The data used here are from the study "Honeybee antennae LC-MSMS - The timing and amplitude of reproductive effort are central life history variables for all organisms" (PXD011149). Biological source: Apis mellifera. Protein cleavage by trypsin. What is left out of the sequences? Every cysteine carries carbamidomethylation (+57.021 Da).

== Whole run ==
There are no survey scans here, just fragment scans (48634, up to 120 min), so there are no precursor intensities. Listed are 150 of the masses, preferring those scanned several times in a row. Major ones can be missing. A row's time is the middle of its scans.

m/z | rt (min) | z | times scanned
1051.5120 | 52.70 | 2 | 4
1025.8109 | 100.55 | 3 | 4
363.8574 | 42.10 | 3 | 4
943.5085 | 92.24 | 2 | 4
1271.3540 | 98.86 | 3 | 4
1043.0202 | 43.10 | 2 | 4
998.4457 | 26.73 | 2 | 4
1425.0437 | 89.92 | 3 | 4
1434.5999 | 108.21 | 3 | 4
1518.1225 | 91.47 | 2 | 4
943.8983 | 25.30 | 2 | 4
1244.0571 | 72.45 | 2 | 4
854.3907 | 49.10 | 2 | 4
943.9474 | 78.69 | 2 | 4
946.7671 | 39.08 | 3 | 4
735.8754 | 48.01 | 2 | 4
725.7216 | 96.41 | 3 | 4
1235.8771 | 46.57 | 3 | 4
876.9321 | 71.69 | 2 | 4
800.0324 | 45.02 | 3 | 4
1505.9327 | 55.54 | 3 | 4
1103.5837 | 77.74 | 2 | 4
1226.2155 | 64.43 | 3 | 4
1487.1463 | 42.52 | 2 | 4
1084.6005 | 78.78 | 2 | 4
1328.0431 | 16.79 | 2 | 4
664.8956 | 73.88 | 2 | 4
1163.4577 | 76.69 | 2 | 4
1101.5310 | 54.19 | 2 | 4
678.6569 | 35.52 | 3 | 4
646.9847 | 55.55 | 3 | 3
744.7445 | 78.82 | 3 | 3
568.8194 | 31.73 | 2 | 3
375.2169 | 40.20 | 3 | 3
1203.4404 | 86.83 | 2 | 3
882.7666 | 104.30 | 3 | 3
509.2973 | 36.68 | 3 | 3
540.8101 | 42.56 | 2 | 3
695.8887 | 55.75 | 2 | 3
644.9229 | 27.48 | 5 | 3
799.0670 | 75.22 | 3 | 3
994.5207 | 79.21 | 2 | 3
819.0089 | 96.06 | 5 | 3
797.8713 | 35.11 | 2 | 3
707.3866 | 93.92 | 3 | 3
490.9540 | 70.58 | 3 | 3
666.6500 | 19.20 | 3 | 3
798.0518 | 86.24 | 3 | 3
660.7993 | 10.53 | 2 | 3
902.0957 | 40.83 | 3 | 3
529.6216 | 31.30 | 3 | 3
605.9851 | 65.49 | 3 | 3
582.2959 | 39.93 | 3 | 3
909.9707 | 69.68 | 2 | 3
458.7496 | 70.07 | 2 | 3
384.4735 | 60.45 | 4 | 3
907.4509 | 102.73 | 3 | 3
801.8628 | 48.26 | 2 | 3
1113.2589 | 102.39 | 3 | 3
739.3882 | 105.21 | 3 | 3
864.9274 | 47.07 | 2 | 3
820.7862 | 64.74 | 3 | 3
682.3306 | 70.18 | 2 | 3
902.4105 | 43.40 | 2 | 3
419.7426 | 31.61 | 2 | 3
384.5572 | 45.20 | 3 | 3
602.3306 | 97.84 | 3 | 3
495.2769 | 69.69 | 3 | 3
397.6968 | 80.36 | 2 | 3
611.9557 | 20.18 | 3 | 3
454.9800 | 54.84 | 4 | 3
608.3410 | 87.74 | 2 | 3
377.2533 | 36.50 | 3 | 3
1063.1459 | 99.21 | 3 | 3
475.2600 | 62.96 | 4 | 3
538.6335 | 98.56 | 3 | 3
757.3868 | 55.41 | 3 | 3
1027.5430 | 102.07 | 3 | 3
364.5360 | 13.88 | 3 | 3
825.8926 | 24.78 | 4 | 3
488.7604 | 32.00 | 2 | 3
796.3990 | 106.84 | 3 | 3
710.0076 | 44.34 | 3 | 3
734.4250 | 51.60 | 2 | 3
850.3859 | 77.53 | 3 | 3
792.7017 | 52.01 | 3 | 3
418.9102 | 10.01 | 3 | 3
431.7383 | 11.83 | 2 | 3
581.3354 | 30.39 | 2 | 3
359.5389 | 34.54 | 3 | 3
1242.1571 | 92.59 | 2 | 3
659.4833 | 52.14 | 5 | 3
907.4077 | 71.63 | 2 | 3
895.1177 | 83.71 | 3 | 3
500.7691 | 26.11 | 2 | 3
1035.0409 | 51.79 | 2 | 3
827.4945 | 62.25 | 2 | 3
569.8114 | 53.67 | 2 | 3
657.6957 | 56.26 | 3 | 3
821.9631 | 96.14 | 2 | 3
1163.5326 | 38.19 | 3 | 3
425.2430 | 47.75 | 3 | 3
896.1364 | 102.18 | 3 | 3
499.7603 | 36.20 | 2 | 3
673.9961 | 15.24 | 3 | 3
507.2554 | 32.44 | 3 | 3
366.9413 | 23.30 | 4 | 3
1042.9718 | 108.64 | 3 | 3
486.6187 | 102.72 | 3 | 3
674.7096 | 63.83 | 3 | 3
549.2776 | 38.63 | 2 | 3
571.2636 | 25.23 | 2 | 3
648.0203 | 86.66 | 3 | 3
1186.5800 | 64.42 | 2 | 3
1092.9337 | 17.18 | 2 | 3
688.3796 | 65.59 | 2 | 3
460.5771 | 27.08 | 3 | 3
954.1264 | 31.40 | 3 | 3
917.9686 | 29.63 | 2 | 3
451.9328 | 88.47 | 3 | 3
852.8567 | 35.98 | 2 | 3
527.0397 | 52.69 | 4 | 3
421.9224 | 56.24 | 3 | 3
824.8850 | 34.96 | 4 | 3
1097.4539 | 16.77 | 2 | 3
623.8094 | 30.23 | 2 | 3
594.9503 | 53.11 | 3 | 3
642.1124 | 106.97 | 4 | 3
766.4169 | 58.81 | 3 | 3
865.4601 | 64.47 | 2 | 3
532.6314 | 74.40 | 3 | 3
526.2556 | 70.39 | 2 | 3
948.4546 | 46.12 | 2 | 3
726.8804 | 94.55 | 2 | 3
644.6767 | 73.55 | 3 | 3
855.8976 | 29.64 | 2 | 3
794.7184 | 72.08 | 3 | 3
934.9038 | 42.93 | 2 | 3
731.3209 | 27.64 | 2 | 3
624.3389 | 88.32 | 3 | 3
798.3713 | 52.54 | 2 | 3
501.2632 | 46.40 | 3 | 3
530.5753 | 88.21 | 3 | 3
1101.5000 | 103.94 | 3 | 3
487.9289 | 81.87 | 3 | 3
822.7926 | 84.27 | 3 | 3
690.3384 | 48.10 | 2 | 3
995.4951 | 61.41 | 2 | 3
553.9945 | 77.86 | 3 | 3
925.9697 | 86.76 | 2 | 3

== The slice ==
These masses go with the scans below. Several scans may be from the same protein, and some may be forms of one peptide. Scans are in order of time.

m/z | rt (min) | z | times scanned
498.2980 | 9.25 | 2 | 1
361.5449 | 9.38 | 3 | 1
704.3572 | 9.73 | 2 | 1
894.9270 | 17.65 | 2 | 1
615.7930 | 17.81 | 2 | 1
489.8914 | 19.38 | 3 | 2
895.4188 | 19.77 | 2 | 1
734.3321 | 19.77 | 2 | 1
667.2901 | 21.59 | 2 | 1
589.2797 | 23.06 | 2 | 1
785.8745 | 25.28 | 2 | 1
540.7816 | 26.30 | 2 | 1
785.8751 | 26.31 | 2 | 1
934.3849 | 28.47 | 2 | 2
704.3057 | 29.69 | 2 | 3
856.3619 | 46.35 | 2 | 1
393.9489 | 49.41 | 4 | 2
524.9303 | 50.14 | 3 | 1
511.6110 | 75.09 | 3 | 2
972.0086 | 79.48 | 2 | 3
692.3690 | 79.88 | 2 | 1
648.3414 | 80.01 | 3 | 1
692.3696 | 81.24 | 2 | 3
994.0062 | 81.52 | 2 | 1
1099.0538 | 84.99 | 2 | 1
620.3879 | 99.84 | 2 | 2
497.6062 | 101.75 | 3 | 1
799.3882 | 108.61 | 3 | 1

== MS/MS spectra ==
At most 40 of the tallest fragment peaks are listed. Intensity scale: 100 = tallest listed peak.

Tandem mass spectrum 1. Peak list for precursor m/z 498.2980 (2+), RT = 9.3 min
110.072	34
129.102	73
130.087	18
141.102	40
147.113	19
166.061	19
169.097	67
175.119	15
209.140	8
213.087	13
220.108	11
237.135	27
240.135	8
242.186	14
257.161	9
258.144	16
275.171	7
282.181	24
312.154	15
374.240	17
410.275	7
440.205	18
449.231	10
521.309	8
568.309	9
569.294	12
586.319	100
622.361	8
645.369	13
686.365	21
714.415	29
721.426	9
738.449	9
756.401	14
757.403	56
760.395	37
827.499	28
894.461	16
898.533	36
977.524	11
Labelled peaks:
ion	m/z
y1	147.113
y2	275.171
y3	374.240
y5	586.319
y6	714.415
y7	827.499
y8	898.533
b2	169.097
b3	282.181
b4	410.275
b6	622.361
b7	721.426
y1-H2O	129.102
y1-NH3	130.087
y2-H2O	257.161
y2-NH3	258.144
y5-H2O	568.309
y5-NH3	569.294
a2	141.102
int. PD	213.087
int. LK	242.186
int. PDV	312.154
Candidate peptides: {"PALKPDVQK": 0.99}
Source protein: STI1 domain-containing protein (LOC411171, A0A7M7IFD9)

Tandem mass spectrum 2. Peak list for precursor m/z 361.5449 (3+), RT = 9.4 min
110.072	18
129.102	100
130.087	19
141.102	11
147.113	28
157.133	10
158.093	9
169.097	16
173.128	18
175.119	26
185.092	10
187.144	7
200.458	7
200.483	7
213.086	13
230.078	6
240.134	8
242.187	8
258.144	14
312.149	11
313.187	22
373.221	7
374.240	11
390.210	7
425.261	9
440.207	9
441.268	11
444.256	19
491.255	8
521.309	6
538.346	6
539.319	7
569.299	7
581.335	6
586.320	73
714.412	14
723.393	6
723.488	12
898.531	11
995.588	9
Relative to scan 1, the neutral mass is about 87.03 Da heavier. The peaks in common include scan 1's y1, y3, y5, y6 and y8.
Labelled peaks:
ion	m/z
y1	147.113
y3	374.240
y5	586.320
y6	714.412
y8	898.531
y9	995.588
b2	185.092
y1-H2O	129.102
y1-NH3	130.087
y2-NH3	258.144
Candidate peptides: {"SPALKPDVQK": 0.99}
Source protein: STI1 domain-containing protein (LOC411171, A0A7M7IFD9)

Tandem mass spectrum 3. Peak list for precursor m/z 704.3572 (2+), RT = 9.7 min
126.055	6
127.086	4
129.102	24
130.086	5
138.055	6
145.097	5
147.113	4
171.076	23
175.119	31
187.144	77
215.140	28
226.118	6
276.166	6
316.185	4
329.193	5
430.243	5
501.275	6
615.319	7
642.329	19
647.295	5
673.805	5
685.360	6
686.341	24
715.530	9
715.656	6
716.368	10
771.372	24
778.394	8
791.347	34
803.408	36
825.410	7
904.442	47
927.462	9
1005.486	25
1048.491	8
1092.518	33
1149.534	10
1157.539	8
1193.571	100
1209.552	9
Labelled peaks:
ion	m/z
y1	175.119
y4	430.243
y5	501.275
y6	615.319
y7	716.368
y8	803.408
y9	904.442
y10	1005.486
y11	1092.518
y12	1193.571
b2	215.140
b3	316.185
b11-NH3	1048.491
a2	187.144
Candidate peptides: {"TITSTTSTNASPAR": 0.99}
Source protein: Uncharacterized protein LOC413132 (LOC413132, A0A7M7LTH2)

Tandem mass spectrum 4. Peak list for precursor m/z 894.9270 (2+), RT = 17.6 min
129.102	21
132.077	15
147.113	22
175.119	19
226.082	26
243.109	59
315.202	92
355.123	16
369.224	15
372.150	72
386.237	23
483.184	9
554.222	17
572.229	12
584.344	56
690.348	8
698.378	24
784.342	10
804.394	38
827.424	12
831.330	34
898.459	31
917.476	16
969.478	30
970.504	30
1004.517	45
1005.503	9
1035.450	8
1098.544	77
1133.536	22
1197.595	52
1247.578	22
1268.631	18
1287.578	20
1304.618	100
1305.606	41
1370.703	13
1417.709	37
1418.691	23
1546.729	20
Labelled peaks:
ion	m/z
y1	175.119
y7	690.348
y8	804.394
y9	917.476
y10	1004.517
y11	1133.536
y12	1247.578
y13	1304.618
y14	1417.709
y15	1546.729
b2	243.109
b3	372.150
y13-NH3	1287.578
b2-NH3	226.082
b3-NH3	355.123
Candidate peptides: {"NQEIGNESINTNGTAAR": 0.99}
Source protein: Transmembrane protein 18 (552460, A0A7M7RBP3)

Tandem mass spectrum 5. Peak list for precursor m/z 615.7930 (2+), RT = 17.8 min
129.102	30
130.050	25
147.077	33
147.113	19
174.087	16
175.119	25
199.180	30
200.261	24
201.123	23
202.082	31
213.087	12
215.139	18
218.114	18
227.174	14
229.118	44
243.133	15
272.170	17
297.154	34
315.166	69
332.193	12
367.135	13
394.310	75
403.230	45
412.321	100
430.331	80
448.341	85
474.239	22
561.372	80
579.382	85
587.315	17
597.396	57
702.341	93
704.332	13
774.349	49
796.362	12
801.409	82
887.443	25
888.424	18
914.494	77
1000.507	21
Labelled peaks:
ion	m/z
y1	147.077
y2	218.114
b2	227.174
y1-NH3	130.050
b7-H2O	796.362
a2	199.180
Candidate peptides: {"LLQCDPSAQAQ": 0.60}
Source protein: Neurocalcin homolog (408721, A0A7M7R5H8), if the peptide is right
Likely also present: NSIIVSPDAGGAK [z=2] - y1 147.113, b2 202.082, b3 315.166, y4 332.193, y5 403.230, y8 702.341, y9 801.409, y10 914.494

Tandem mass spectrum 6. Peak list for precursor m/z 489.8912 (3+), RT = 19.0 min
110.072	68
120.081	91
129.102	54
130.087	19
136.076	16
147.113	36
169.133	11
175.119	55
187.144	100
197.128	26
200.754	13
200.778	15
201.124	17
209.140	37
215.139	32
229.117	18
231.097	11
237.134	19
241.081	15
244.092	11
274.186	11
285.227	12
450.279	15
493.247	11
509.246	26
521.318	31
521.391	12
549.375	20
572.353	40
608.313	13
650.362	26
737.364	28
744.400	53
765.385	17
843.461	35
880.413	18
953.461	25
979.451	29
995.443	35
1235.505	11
Labelled peaks:
ion	m/z
y1	175.119
y3	450.279
y4	521.318
y5	650.362
y6	765.385
y7	880.413
y8	995.443
b2	215.139
y10-H2O	1235.505
b2-H2O	197.128
a2	187.144
imm(F)	120.081
Candidate peptides: {"TLEEDDDEAFKR": 0.99}
Source protein: Large ribosomal subunit protein uL18 (552241, A0A7M7TFV0)

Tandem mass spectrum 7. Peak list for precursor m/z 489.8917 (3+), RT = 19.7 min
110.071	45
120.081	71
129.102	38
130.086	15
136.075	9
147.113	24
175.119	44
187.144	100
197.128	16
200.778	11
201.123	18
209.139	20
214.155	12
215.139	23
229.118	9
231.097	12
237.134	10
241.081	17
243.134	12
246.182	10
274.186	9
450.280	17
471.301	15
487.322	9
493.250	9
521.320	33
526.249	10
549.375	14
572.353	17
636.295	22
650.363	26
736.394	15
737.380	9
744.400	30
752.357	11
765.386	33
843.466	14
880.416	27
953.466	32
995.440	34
The same precursor as scan 6. The peaks in common include that scan's b2, y1, y3, y4, y5, y6, y7 and y8.
Labelled peaks:
ion	m/z
y1	175.119
y3	450.280
y4	521.320
y5	650.363
y6	765.386
y7	880.416
y8	995.440
b2	215.139
b2-H2O	197.128
a2	187.144
int. LE	243.134
imm(F)	120.081
Candidate peptides: {"TLEEDDDEAFKR": 0.99}
Source protein: Large ribosomal subunit protein uL18 (552241, A0A7M7TFV0)

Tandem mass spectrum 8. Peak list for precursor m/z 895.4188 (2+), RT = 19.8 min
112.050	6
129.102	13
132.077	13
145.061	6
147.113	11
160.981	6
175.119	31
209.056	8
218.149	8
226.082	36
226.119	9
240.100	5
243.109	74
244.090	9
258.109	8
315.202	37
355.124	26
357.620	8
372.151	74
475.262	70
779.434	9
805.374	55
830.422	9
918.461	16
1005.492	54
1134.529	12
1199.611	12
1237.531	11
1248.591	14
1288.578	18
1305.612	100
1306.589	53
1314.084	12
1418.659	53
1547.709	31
Compared with scan 4, this peptide measures about 0.98 Da heavier. Recurring here: scan 4's b2, b3 and y1. Moved by the same mass: that scan's y8 to 805.374, y9 to 918.461, y10 to 1005.492, y11 to 1134.529, y13 to 1305.612.
Labelled peaks:
ion	m/z
y1	175.119
y5	475.262
y8	805.374
y9	918.461
y10	1005.492
y11	1134.529
y12	1248.591
y13	1305.612
y14	1418.659
y15	1547.709
b2	243.109
b3	372.151
y13-NH3	1288.578
b2-NH3	226.082
b3-NH3	355.124
int. NE	244.090
int. QE	258.109
Candidate peptides: {"NQEIGNESINTN(deam)GTAAR": 0.95}
Source protein: Transmembrane protein 18 (552460, A0A7M7RBP3)

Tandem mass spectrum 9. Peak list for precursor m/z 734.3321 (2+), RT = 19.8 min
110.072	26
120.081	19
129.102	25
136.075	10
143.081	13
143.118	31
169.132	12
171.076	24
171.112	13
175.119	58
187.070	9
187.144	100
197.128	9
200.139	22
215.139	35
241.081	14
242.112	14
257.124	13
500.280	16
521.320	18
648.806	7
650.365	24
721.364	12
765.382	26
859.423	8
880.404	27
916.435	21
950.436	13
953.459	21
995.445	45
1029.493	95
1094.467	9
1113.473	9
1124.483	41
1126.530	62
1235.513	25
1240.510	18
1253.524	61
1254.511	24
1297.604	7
Same neutral mass as scan 6, in a different charge state. The peaks in common include scan 6's b2, y1, y4, y5, y6, y7 and y8.
Labelled peaks:
ion	m/z
y1	175.119
y4	521.320
y5	650.365
y6	765.382
y7	880.404
y8	995.445
y9	1124.483
y10	1253.524
b2	215.139
y10-H2O	1235.513
b2-H2O	197.128
a2	187.144
imm(F)	120.081
Candidate peptides: {"TLEEDDDEAFKR": 0.99}
Source protein: Large ribosomal subunit protein uL18 (552241, A0A7M7TFV0)

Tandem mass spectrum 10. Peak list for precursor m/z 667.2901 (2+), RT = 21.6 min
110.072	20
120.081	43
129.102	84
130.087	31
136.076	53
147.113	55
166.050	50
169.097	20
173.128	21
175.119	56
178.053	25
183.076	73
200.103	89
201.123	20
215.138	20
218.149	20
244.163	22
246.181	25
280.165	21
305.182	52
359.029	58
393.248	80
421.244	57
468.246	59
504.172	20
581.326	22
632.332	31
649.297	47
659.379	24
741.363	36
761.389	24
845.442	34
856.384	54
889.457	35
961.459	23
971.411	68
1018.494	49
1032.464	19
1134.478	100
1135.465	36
Labelled peaks:
ion	m/z
y1	147.113
y2	218.149
y3	305.182
y4	468.246
y5	581.326
y6	741.363
y7	856.384
y8	971.411
y9	1134.478
b2	200.103
y1-H2O	129.102
y1-NH3	130.087
y2-NH3	201.123
b2-NH3	183.076
int. DDCL	504.172
imm(Y)	136.076
Candidate peptides: {"AQYDDCLYSAK": 0.99}
Source protein: Ero1-like protein (551535, A0A7M7R7V2)

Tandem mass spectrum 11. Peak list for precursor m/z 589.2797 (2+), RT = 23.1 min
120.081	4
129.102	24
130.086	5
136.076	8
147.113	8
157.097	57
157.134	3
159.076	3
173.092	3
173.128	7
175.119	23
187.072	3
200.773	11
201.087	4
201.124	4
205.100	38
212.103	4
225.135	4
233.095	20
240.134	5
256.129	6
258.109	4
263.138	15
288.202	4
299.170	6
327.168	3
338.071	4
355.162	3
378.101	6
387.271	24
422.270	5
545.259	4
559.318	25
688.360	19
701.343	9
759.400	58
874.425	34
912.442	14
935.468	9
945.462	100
Labelled peaks:
ion	m/z
y1	175.119
y2	288.202
y3	387.271
y5	559.318
y6	688.360
y7	759.400
y8	874.425
y9	945.462
b2	233.095
a2	205.100
int. AD-CO	159.076
int. AE-CO	173.092
int. AD	187.072
int. AE	201.087
int. ADA	258.109
Candidate peptides: {"TMADAEGDVLR": 0.99}
Source protein: Probable methylmalonate-semialdehyde/malonate-semialdehyde dehydrogenase [acylating], mitochondrial (409736, A0A7M7R454)

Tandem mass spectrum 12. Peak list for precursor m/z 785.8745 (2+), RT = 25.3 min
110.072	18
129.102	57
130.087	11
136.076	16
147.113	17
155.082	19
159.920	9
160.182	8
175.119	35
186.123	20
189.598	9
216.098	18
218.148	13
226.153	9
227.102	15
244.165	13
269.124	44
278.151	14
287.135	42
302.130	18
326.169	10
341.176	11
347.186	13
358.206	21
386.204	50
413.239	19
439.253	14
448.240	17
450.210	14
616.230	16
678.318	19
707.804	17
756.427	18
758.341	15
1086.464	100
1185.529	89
Labelled peaks:
ion	m/z
y1	147.113
y2	218.148
y4	448.240
y6	678.318
y9	1086.464
y10	1185.529
b3	287.135
b4	386.204
y1-H2O	129.102
y1-NH3	130.087
b2-H2O	155.082
b3-H2O	269.124
a4	358.206
int. TN	216.098
imm(Y)	136.076
Candidate peptides: {"ATNVVMNYTETEAK": 0.99}
Source protein: Uncharacterized protein LOC413132 (LOC413132, A0A7M7LTH2)

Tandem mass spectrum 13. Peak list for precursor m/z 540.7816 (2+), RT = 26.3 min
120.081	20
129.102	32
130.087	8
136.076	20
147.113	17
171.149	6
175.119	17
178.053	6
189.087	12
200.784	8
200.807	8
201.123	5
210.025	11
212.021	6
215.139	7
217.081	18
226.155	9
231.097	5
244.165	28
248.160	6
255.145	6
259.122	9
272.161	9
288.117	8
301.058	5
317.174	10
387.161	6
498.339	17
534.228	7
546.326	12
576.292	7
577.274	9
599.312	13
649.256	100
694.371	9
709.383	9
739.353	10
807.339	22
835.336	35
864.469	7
Labelled peaks:
ion	m/z
y1	147.113
y6	694.371
y8	864.469
b2	217.081
b3	288.117
y1-H2O	129.102
y1-NH3	130.087
y2-NH3	259.122
a2	189.087
imm(F)	120.081
Candidate peptides: {"SEAVSAFIEK": 0.70}
Source protein: STI1 domain-containing protein (LOC411171, A0A7M7IFD9), if the peptide is right

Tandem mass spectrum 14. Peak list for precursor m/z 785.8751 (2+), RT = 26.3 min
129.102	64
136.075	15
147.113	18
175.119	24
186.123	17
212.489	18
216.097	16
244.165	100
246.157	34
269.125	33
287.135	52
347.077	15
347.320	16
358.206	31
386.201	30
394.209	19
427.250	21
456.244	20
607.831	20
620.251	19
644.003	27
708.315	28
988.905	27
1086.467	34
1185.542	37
The same precursor as scan 12. The peaks in common include scan 12's b3, b4, y1, y9 and y10.
Labelled peaks:
ion	m/z
y1	147.113
y9	1086.467
y10	1185.542
b3	287.135
b4	386.201
y1-H2O	129.102
b3-H2O	269.125
a4	358.206
imm(Y)	136.075
Candidate peptides: {"ATNVVMNYTETEAK": 0.90}
Source protein: Uncharacterized protein LOC413132 (LOC413132, A0A7M7LTH2)

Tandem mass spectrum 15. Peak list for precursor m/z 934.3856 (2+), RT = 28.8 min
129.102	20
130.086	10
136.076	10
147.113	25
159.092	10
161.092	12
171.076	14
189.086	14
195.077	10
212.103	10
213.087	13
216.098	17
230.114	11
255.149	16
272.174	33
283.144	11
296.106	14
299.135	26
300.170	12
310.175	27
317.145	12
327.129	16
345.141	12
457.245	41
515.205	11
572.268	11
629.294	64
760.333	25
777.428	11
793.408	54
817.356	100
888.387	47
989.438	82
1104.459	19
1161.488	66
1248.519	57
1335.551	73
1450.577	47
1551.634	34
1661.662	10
Labelled peaks:
ion	m/z
y1	147.113
y2	310.175
y3	457.245
y4	572.268
y5	629.294
y6	760.333
y7	817.356
y8	888.387
y9	989.438
y10	1104.459
y11	1161.488
y12	1248.519
y13	1335.551
y14	1450.577
y15	1551.634
b2	189.086
b3	317.145
y1-H2O	129.102
y1-NH3	130.086
y16-H2O	1661.662
b2-H2O	171.076
b3-H2O	299.135
b5-H2O	515.205
a2	161.092
int. QT-H2O	212.103
int. SQ	216.098
int. QT	230.114
int. QTD-H2O	327.129
int. QTD	345.141
imm(Y)	136.076
Candidate peptides: {"TSQTDSSGDTAGMGDFYK": 0.99}
Source protein: STI1 domain-containing protein (LOC411171, A0A7M7IFD9)

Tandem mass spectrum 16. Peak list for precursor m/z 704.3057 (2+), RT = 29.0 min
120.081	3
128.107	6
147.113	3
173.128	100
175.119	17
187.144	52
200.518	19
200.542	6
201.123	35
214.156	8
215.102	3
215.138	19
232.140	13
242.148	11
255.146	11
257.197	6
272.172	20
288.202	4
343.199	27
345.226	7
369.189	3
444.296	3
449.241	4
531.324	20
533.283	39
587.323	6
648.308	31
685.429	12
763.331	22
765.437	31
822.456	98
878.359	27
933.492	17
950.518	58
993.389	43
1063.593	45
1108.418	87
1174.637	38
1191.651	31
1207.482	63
Labelled peaks:
ion	m/z
y1	175.119
y2	272.172
y4	533.283
y5	648.308
y6	763.331
y7	878.359
y8	993.389
y9	1108.418
y10	1207.482
b2	201.123
y2-NH3	255.146
y3-NH3	369.189
a2	173.128
int. VD	215.102
imm(F)	120.081
Candidate peptides: {"SIVDDDDDFNPR": 0.99}
Source protein: Uncharacterized protein LOC413132 (LOC413132, A0A7M7LTH2)
Likely also present: TIQLQGPHSVIGR [z=2] - b2 215.138, y2 232.140, b3 343.199, y3 345.226, y5 531.324, y7 765.437, y8 822.456, y9 950.518, y10 1063.593, y11 1191.651

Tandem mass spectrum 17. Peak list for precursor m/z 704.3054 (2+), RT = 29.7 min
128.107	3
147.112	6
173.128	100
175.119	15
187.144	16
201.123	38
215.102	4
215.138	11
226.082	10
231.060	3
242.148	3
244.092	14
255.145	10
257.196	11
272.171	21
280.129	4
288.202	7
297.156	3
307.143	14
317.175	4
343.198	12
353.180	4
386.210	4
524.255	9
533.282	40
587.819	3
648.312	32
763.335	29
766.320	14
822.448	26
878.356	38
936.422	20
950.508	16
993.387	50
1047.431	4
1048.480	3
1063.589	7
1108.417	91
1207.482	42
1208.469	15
Same precursor as scan 16. The peaks in common include scan 16's y2, y4, y5, y6, y7, y8, y9 and y10.
Labelled peaks:
ion	m/z
y1	175.119
y2	272.171
y3	386.210
y4	533.282
y5	648.312
y6	763.335
y7	878.356
y8	993.387
y9	1108.417
y10	1207.482
b2	201.123
y2-NH3	255.145
a2	173.128
int. VD	215.102
int. DD	231.060
Candidate peptides: {"SIVDDDDDFNPR": 0.99}
Source protein: Uncharacterized protein LOC413132 (LOC413132, A0A7M7LTH2)

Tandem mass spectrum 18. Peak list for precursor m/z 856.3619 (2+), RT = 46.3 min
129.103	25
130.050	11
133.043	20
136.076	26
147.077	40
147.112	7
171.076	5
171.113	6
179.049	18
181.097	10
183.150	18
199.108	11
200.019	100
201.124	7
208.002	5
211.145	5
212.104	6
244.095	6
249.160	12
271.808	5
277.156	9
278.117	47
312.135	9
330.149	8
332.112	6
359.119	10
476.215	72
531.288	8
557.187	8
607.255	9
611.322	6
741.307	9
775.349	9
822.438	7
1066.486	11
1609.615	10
Labelled peaks:
ion	m/z
y1	147.077
y2	278.117
y4	476.215
y5	607.255
b3	332.112
y1-NH3	130.050
b6-H2O	557.187
b8-H2O	741.307
int. DAG	244.095
int. MPT-H2O	312.135
int. MPT	330.149
int. DAGD	359.119
Candidate peptides: {"SEDAGDIASSTAMPTMQ": 0.90}
Source protein: Probable methylmalonate-semialdehyde/malonate-semialdehyde dehydrogenase [acylating], mitochondrial (409736, A0A7M7R454)

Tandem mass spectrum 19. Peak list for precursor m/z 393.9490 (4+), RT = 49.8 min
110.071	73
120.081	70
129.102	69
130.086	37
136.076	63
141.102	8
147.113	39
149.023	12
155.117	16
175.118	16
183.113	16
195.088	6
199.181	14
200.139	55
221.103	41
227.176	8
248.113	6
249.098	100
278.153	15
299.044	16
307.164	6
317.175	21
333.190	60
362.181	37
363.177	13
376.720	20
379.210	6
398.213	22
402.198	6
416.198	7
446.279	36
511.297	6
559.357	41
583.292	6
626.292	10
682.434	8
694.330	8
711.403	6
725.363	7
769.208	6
Labelled peaks:
ion	m/z
y1	147.113
y2	278.153
y5	626.292
y6	725.363
b3	379.210
b5	583.292
y1-H2O	129.102
y1-NH3	130.086
b2-H2O	248.113
b2-NH3	249.098
b3-NH3	362.181
b6-NH3	694.330
b7-NH3++	416.198
imm(H)	110.071
imm(F)	120.081
imm(Y)	136.076
Candidate peptides: {"QHIFGQHVANYMK": 0.99}
Source protein: Large ribosomal subunit protein uL18 (552241, A0A7M7TFV0)

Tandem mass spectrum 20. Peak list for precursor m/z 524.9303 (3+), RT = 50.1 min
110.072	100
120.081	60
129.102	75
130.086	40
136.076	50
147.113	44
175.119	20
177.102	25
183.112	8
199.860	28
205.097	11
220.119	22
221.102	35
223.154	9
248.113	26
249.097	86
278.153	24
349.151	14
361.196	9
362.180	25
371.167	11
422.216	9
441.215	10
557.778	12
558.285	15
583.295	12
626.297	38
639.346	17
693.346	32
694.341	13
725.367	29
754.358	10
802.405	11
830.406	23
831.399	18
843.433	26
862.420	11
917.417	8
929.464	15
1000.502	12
Same neutral mass as scan 19, at another charge and at about the same time. The peaks in common include that scan's b5, y1, y2, y5 and y6.
Labelled peaks:
ion	m/z
y1	147.113
y2	278.153
y3	441.215
y5	626.297
y6	725.367
y7	862.420
b5	583.295
y1-H2O	129.102
y1-NH3	130.086
b2-H2O	248.113
b2-NH3	249.097
b3-H2O	361.196
b3-NH3	362.180
b6-H2O	693.346
b6-NH3	694.341
b7-H2O	830.406
b7-NH3	831.399
b8-H2O	929.464
b9-H2O	1000.502
b10-H2O++	557.778
int. FG-CO	177.102
int. FG	205.097
int. ANY	349.151
int. GQHV	422.216
imm(H)	110.072
imm(F)	120.081
imm(Y)	136.076
b10-H2O++ isotope	558.285
Candidate peptides: {"QHIFGQHVANYMK": 0.99}
Source protein: Large ribosomal subunit protein uL18 (552241, A0A7M7TFV0)

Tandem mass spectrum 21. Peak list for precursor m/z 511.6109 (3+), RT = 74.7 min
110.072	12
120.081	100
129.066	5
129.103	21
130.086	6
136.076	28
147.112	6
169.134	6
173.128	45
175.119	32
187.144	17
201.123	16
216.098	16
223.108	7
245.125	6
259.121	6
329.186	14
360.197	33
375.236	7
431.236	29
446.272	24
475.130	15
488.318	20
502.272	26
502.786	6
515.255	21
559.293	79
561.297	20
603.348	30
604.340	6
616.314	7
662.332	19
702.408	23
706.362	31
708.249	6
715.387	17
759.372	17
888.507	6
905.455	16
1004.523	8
Labelled peaks:
ion	m/z
y1	175.119
y3	360.197
y4	431.236
y5	502.272
y6	559.293
y7	706.362
y10	905.455
y11	1004.523
b2	201.123
a2	173.128
int. GA	129.066
int. SQ	216.098
imm(F)	120.081
Candidate peptides: {"SISQIVGAAFGAAGQR": 0.99}
Source protein: Probable methylmalonate-semialdehyde/malonate-semialdehyde dehydrogenase [acylating], mitochondrial (409736, A0A7M7R454)
Likely also present: VPVHNVSVVDLTVR [z=3] - y3 375.236, y4 488.318, y5 603.348, y6 702.408, y8 888.507

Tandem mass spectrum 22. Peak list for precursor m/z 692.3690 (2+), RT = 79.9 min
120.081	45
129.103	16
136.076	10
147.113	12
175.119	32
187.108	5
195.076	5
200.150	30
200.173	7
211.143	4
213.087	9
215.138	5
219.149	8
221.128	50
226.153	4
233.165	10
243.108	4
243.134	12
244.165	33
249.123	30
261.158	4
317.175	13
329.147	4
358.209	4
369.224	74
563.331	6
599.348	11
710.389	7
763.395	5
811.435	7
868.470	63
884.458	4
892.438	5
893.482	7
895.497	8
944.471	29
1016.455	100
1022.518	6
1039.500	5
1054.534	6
Labelled peaks:
ion	m/z
y1	147.113
y2	244.165
y6	599.348
y8	893.482
y9	1022.518
b2	249.123
y1-H2O	129.103
y2-H2O	226.153
a2	221.128
int. GGQ	243.108
imm(F)	120.081
Candidate peptides: {"TFIEFFGGQIPK": 0.99}
Source protein: STI1 domain-containing protein (LOC411171, A0A7M7IFD9)

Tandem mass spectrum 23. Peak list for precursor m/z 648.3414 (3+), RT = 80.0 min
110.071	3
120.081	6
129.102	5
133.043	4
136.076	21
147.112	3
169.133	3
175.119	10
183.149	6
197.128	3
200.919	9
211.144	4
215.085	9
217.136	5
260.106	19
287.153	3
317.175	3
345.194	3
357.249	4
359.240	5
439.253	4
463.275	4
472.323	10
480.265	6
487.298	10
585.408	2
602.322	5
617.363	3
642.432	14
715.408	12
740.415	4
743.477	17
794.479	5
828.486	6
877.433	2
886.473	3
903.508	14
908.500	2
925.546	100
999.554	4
Labelled peaks:
ion	m/z
y1	175.119
y3	359.240
y4	472.323
y5	585.408
y6	642.432
y7	743.477
y8	903.508
b9	877.433
y8-NH3	886.473
a2	129.102
imm(C(cam))	133.043
imm(Y)	136.076
Candidate peptides: {"VGLTNYASAYCTGLLLAR": 0.90}
Source protein: Large ribosomal subunit protein uL18 (552241, A0A7M7TFV0)

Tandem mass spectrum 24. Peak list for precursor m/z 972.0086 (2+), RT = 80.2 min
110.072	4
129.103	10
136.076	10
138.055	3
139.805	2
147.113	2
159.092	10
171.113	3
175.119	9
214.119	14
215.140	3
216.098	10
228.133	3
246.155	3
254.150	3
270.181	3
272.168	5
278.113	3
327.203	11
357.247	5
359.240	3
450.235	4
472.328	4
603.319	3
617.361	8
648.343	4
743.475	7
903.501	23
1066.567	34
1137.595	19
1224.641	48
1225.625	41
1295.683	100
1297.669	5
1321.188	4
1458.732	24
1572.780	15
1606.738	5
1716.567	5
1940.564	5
Same neutral mass as scan 23, at another charge and at about the same time. Recurring here: that scan's y1, y3, y4, y7 and y8.
Labelled peaks:
ion	m/z
y1	175.119
y2	246.155
y3	359.240
y4	472.328
y7	743.475
y8	903.501
y9	1066.567
y10	1137.595
y11	1224.641
y12	1295.683
y13	1458.732
y14	1572.780
b3	270.181
b6	648.343
a2	129.103
int. GL	171.113
int. LT	215.140
int. TN	216.098
int. NY	278.113
imm(Y)	136.076
Candidate peptides: {"VGLTNYASAYCTGLLLAR": 0.99}
Source protein: Large ribosomal subunit protein uL18 (552241, A0A7M7TFV0)

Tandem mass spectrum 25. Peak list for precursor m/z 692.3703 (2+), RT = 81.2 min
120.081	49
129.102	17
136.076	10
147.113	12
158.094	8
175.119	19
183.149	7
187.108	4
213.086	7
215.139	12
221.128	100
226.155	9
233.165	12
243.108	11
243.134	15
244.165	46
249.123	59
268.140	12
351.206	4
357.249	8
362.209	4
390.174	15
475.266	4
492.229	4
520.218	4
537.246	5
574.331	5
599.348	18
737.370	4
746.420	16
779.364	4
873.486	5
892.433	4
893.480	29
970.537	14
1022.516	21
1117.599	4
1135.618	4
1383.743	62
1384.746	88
Same precursor as scan 22. Shared peaks include scan 22's b2, y1, y2, y6, y8 and y9.
Labelled peaks:
ion	m/z
y1	147.113
y2	244.165
y3	357.249
y6	599.348
y7	746.420
y8	893.480
y9	1022.516
y10	1135.618
b2	249.123
b3	362.209
y1-H2O	129.102
y2-H2O	226.155
y10-H2O	1117.599
a2	221.128
int. IE-CO	215.139
int. GGQ	243.108
int. IE	243.134
int. FGGQ	390.174
imm(F)	120.081
Candidate peptides: {"TFIEFFGGQIPK": 0.99}
Source protein: STI1 domain-containing protein (LOC411171, A0A7M7IFD9)

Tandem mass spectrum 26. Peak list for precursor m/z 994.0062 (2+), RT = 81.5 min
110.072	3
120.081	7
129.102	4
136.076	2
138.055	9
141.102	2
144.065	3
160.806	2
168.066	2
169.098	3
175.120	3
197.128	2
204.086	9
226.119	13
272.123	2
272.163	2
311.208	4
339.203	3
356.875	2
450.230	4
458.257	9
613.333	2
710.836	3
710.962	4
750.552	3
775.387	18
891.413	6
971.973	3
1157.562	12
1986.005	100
Labelled peaks: no assignments
Candidate peptides: no peptide assigned

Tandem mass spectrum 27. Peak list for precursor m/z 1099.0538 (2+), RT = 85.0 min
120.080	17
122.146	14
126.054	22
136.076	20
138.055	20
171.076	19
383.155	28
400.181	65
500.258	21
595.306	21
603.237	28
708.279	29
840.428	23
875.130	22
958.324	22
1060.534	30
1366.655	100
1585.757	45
Labelled peaks:
ion	m/z
y9	1060.534
y14	1585.757
b4	400.181
b4-NH3	383.155
b6-NH3	595.306
imm(F)	120.080
Candidate peptides: {"DNLGIVPGGQWGPNLQEFQK": 0.60}
Source protein: Ero1-like protein (551535, A0A7M7R7V2), if the peptide is right

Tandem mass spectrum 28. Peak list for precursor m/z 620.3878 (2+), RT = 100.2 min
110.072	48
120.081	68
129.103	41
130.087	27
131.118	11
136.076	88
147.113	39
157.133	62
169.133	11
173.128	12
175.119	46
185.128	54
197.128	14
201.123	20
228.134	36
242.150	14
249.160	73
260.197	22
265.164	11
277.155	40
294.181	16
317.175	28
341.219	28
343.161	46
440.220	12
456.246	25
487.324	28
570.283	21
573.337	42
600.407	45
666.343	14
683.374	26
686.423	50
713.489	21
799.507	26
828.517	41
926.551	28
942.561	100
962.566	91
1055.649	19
Labelled peaks:
ion	m/z
y1	147.113
y2	260.197
y4	487.324
y5	600.407
y6	713.489
y7	828.517
y8	942.561
y9	1055.649
b2	185.128
y1-H2O	129.103
y1-NH3	130.087
b9-H2O	962.566
a2	157.133
int. ILN	341.219
int. IND	343.161
int. INDI	456.246
Candidate peptides: {"LAINDILNIIK": 0.99}
Source protein: Ero1-like protein (551535, A0A7M7R7V2)

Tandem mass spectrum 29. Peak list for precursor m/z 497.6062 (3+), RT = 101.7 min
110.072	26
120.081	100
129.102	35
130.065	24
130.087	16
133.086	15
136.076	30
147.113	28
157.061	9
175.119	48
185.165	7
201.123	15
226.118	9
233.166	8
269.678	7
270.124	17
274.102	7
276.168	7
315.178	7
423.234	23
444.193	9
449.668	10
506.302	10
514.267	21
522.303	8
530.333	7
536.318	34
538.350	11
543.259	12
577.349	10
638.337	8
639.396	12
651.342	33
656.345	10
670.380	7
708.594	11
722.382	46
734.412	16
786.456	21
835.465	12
Labelled peaks:
ion	m/z
y1	175.119
y2	276.168
y3	423.234
y4	536.318
y5	651.342
y6	722.382
y7	835.465
b6	543.259
b7	656.345
b7-H2O	638.337
int. PGA	226.118
int. PGASM	444.193
imm(F)	120.081
Candidate peptides: {"VPGASMILADLFTR": 0.99}
Source protein: Probable methylmalonate-semialdehyde/malonate-semialdehyde dehydrogenase [acylating], mitochondrial (409736, A0A7M7R454)

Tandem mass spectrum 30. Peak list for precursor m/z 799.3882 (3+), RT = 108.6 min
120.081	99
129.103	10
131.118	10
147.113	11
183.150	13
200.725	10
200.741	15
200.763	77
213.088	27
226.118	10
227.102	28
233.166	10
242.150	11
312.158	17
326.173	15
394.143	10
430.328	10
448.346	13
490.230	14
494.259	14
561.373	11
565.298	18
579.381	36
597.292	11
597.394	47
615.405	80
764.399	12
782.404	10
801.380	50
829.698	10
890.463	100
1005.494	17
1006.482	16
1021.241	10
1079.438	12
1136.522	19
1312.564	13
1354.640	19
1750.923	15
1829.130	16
Labelled peaks:
ion	m/z
y1	147.113
y4	494.259
y5	565.298
y8	890.463
y9	1005.494
y10	1136.522
y12	1354.640
b4	490.230
b7	801.380
y1-H2O	129.103
a2	233.166
int. PDV	312.158
int. PEV	326.173
int. FMD	394.143
int. PEVAEA	597.292
imm(F)	120.081
Candidate peptides: {"FLNDPDVLQAFMDPEVAEAFK": 0.90}
Source protein: STI1 domain-containing protein (LOC411171, A0A7M7IFD9)

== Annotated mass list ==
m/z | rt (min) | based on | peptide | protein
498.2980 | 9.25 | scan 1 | PALKPDVQK | STI1 domain-containing protein (A0A7M7IFD9)
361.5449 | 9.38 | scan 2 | SPALKPDVQK | STI1 domain-containing protein (A0A7M7IFD9)
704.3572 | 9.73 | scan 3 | TITSTTSTNASPAR | Uncharacterized protein LOC413132 (A0A7M7LTH2)
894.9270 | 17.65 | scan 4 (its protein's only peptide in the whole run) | NQEIGNESINTNGTAAR | Transmembrane protein 18 (A0A7M7RBP3) (rests on one peptide)
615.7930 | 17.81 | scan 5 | LLQCDPSAQAQ (uncertain) | Neurocalcin homolog (A0A7M7R5H8), if the peptide is right
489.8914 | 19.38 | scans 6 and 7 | TLEEDDDEAFKR | Large ribosomal subunit protein uL18 (A0A7M7TFV0)
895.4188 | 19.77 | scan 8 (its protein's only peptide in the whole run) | NQEIGNESINTN(deam)GTAAR | Transmembrane protein 18 (A0A7M7RBP3) (rests on one peptide)
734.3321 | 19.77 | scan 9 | TLEEDDDEAFKR | Large ribosomal subunit protein uL18 (A0A7M7TFV0)
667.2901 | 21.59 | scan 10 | AQYDDCLYSAK | Ero1-like protein (A0A7M7R7V2)
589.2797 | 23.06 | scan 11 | TMADAEGDVLR | Probable methylmalonate-semialdehyde/malonate-semialdehyde dehydrogenase [acylating], mitochondrial (A0A7M7R454)
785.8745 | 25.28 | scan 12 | ATNVVMNYTETEAK | Uncharacterized protein LOC413132 (A0A7M7LTH2)
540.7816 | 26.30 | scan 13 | SEAVSAFIEK (uncertain) | STI1 domain-containing protein (A0A7M7IFD9), if the peptide is right
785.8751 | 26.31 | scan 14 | ATNVVMNYTETEAK | Uncharacterized protein LOC413132 (A0A7M7LTH2)
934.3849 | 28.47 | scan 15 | TSQTDSSGDTAGMGDFYK | STI1 domain-containing protein (A0A7M7IFD9)
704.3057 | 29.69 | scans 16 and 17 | SIVDDDDDFNPR | Uncharacterized protein LOC413132 (A0A7M7LTH2)
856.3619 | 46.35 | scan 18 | SEDAGDIASSTAMPTMQ | Probable methylmalonate-semialdehyde/malonate-semialdehyde dehydrogenase [acylating], mitochondrial (A0A7M7R454)
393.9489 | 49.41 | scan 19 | QHIFGQHVANYMK | Large ribosomal subunit protein uL18 (A0A7M7TFV0)
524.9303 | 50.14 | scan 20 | QHIFGQHVANYMK | Large ribosomal subunit protein uL18 (A0A7M7TFV0)
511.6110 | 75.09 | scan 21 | SISQIVGAAFGAAGQR | Probable methylmalonate-semialdehyde/malonate-semialdehyde dehydrogenase [acylating], mitochondrial (A0A7M7R454)
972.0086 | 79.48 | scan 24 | VGLTNYASAYCTGLLLAR | Large ribosomal subunit protein uL18 (A0A7M7TFV0)
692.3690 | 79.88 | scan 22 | TFIEFFGGQIPK | STI1 domain-containing protein (A0A7M7IFD9)
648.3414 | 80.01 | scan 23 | VGLTNYASAYCTGLLLAR | Large ribosomal subunit protein uL18 (A0A7M7TFV0)
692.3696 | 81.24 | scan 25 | TFIEFFGGQIPK | STI1 domain-containing protein (A0A7M7IFD9)
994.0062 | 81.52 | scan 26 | unlabelled | -
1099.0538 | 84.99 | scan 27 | DNLGIVPGGQWGPNLQEFQK (uncertain) | Ero1-like protein (A0A7M7R7V2), if the peptide is right
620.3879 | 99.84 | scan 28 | LAINDILNIIK | Ero1-like protein (A0A7M7R7V2)
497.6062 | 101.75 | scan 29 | VPGASMILADLFTR | Probable methylmalonate-semialdehyde/malonate-semialdehyde dehydrogenase [acylating], mitochondrial (A0A7M7R454)
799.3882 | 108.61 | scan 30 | FLNDPDVLQAFMDPEVAEAFK | STI1 domain-containing protein (A0A7M7IFD9)

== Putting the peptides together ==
- Scans 1, 2, 15, 22, 25 and 30: 5 peptides of STI1 domain-containing protein (LOC411171, A0A7M7IFD9). These scans cover residues 2-11, 37-48 and 274-312 of its 378 residues. Scan 13 may belong here too.
- Scans 3, 12, 14, 16 and 17: 3 peptides of Uncharacterized protein LOC413132 (LOC413132, A0A7M7LTH2). These scans cover residues 14-27, 245-258 and 316-327 of its 1443 residues.
- Scans 6, 7, 9, 19, 20, 23 and 24: 3 peptides of Large ribosomal subunit protein uL18 (552241, A0A7M7TFV0). These scans cover residues 90-107 and 198-222 of its 298 residues.
- Scans 10 and 28: 2 peptides of Ero1-like protein (551535, A0A7M7R7V2). These scans cover residues 139-149 and 347-357 of its 471 residues. Scan 27 may belong here too.
- Scans 11, 18, 21 and 29: 4 peptides of Probable methylmalonate-semialdehyde/malonate-semialdehyde dehydrogenase [acylating], mitochondrial (409736, A0A7M7R454). These scans cover residues 116-126, 200-213, 287-302 and 504-520 of its 520 residues.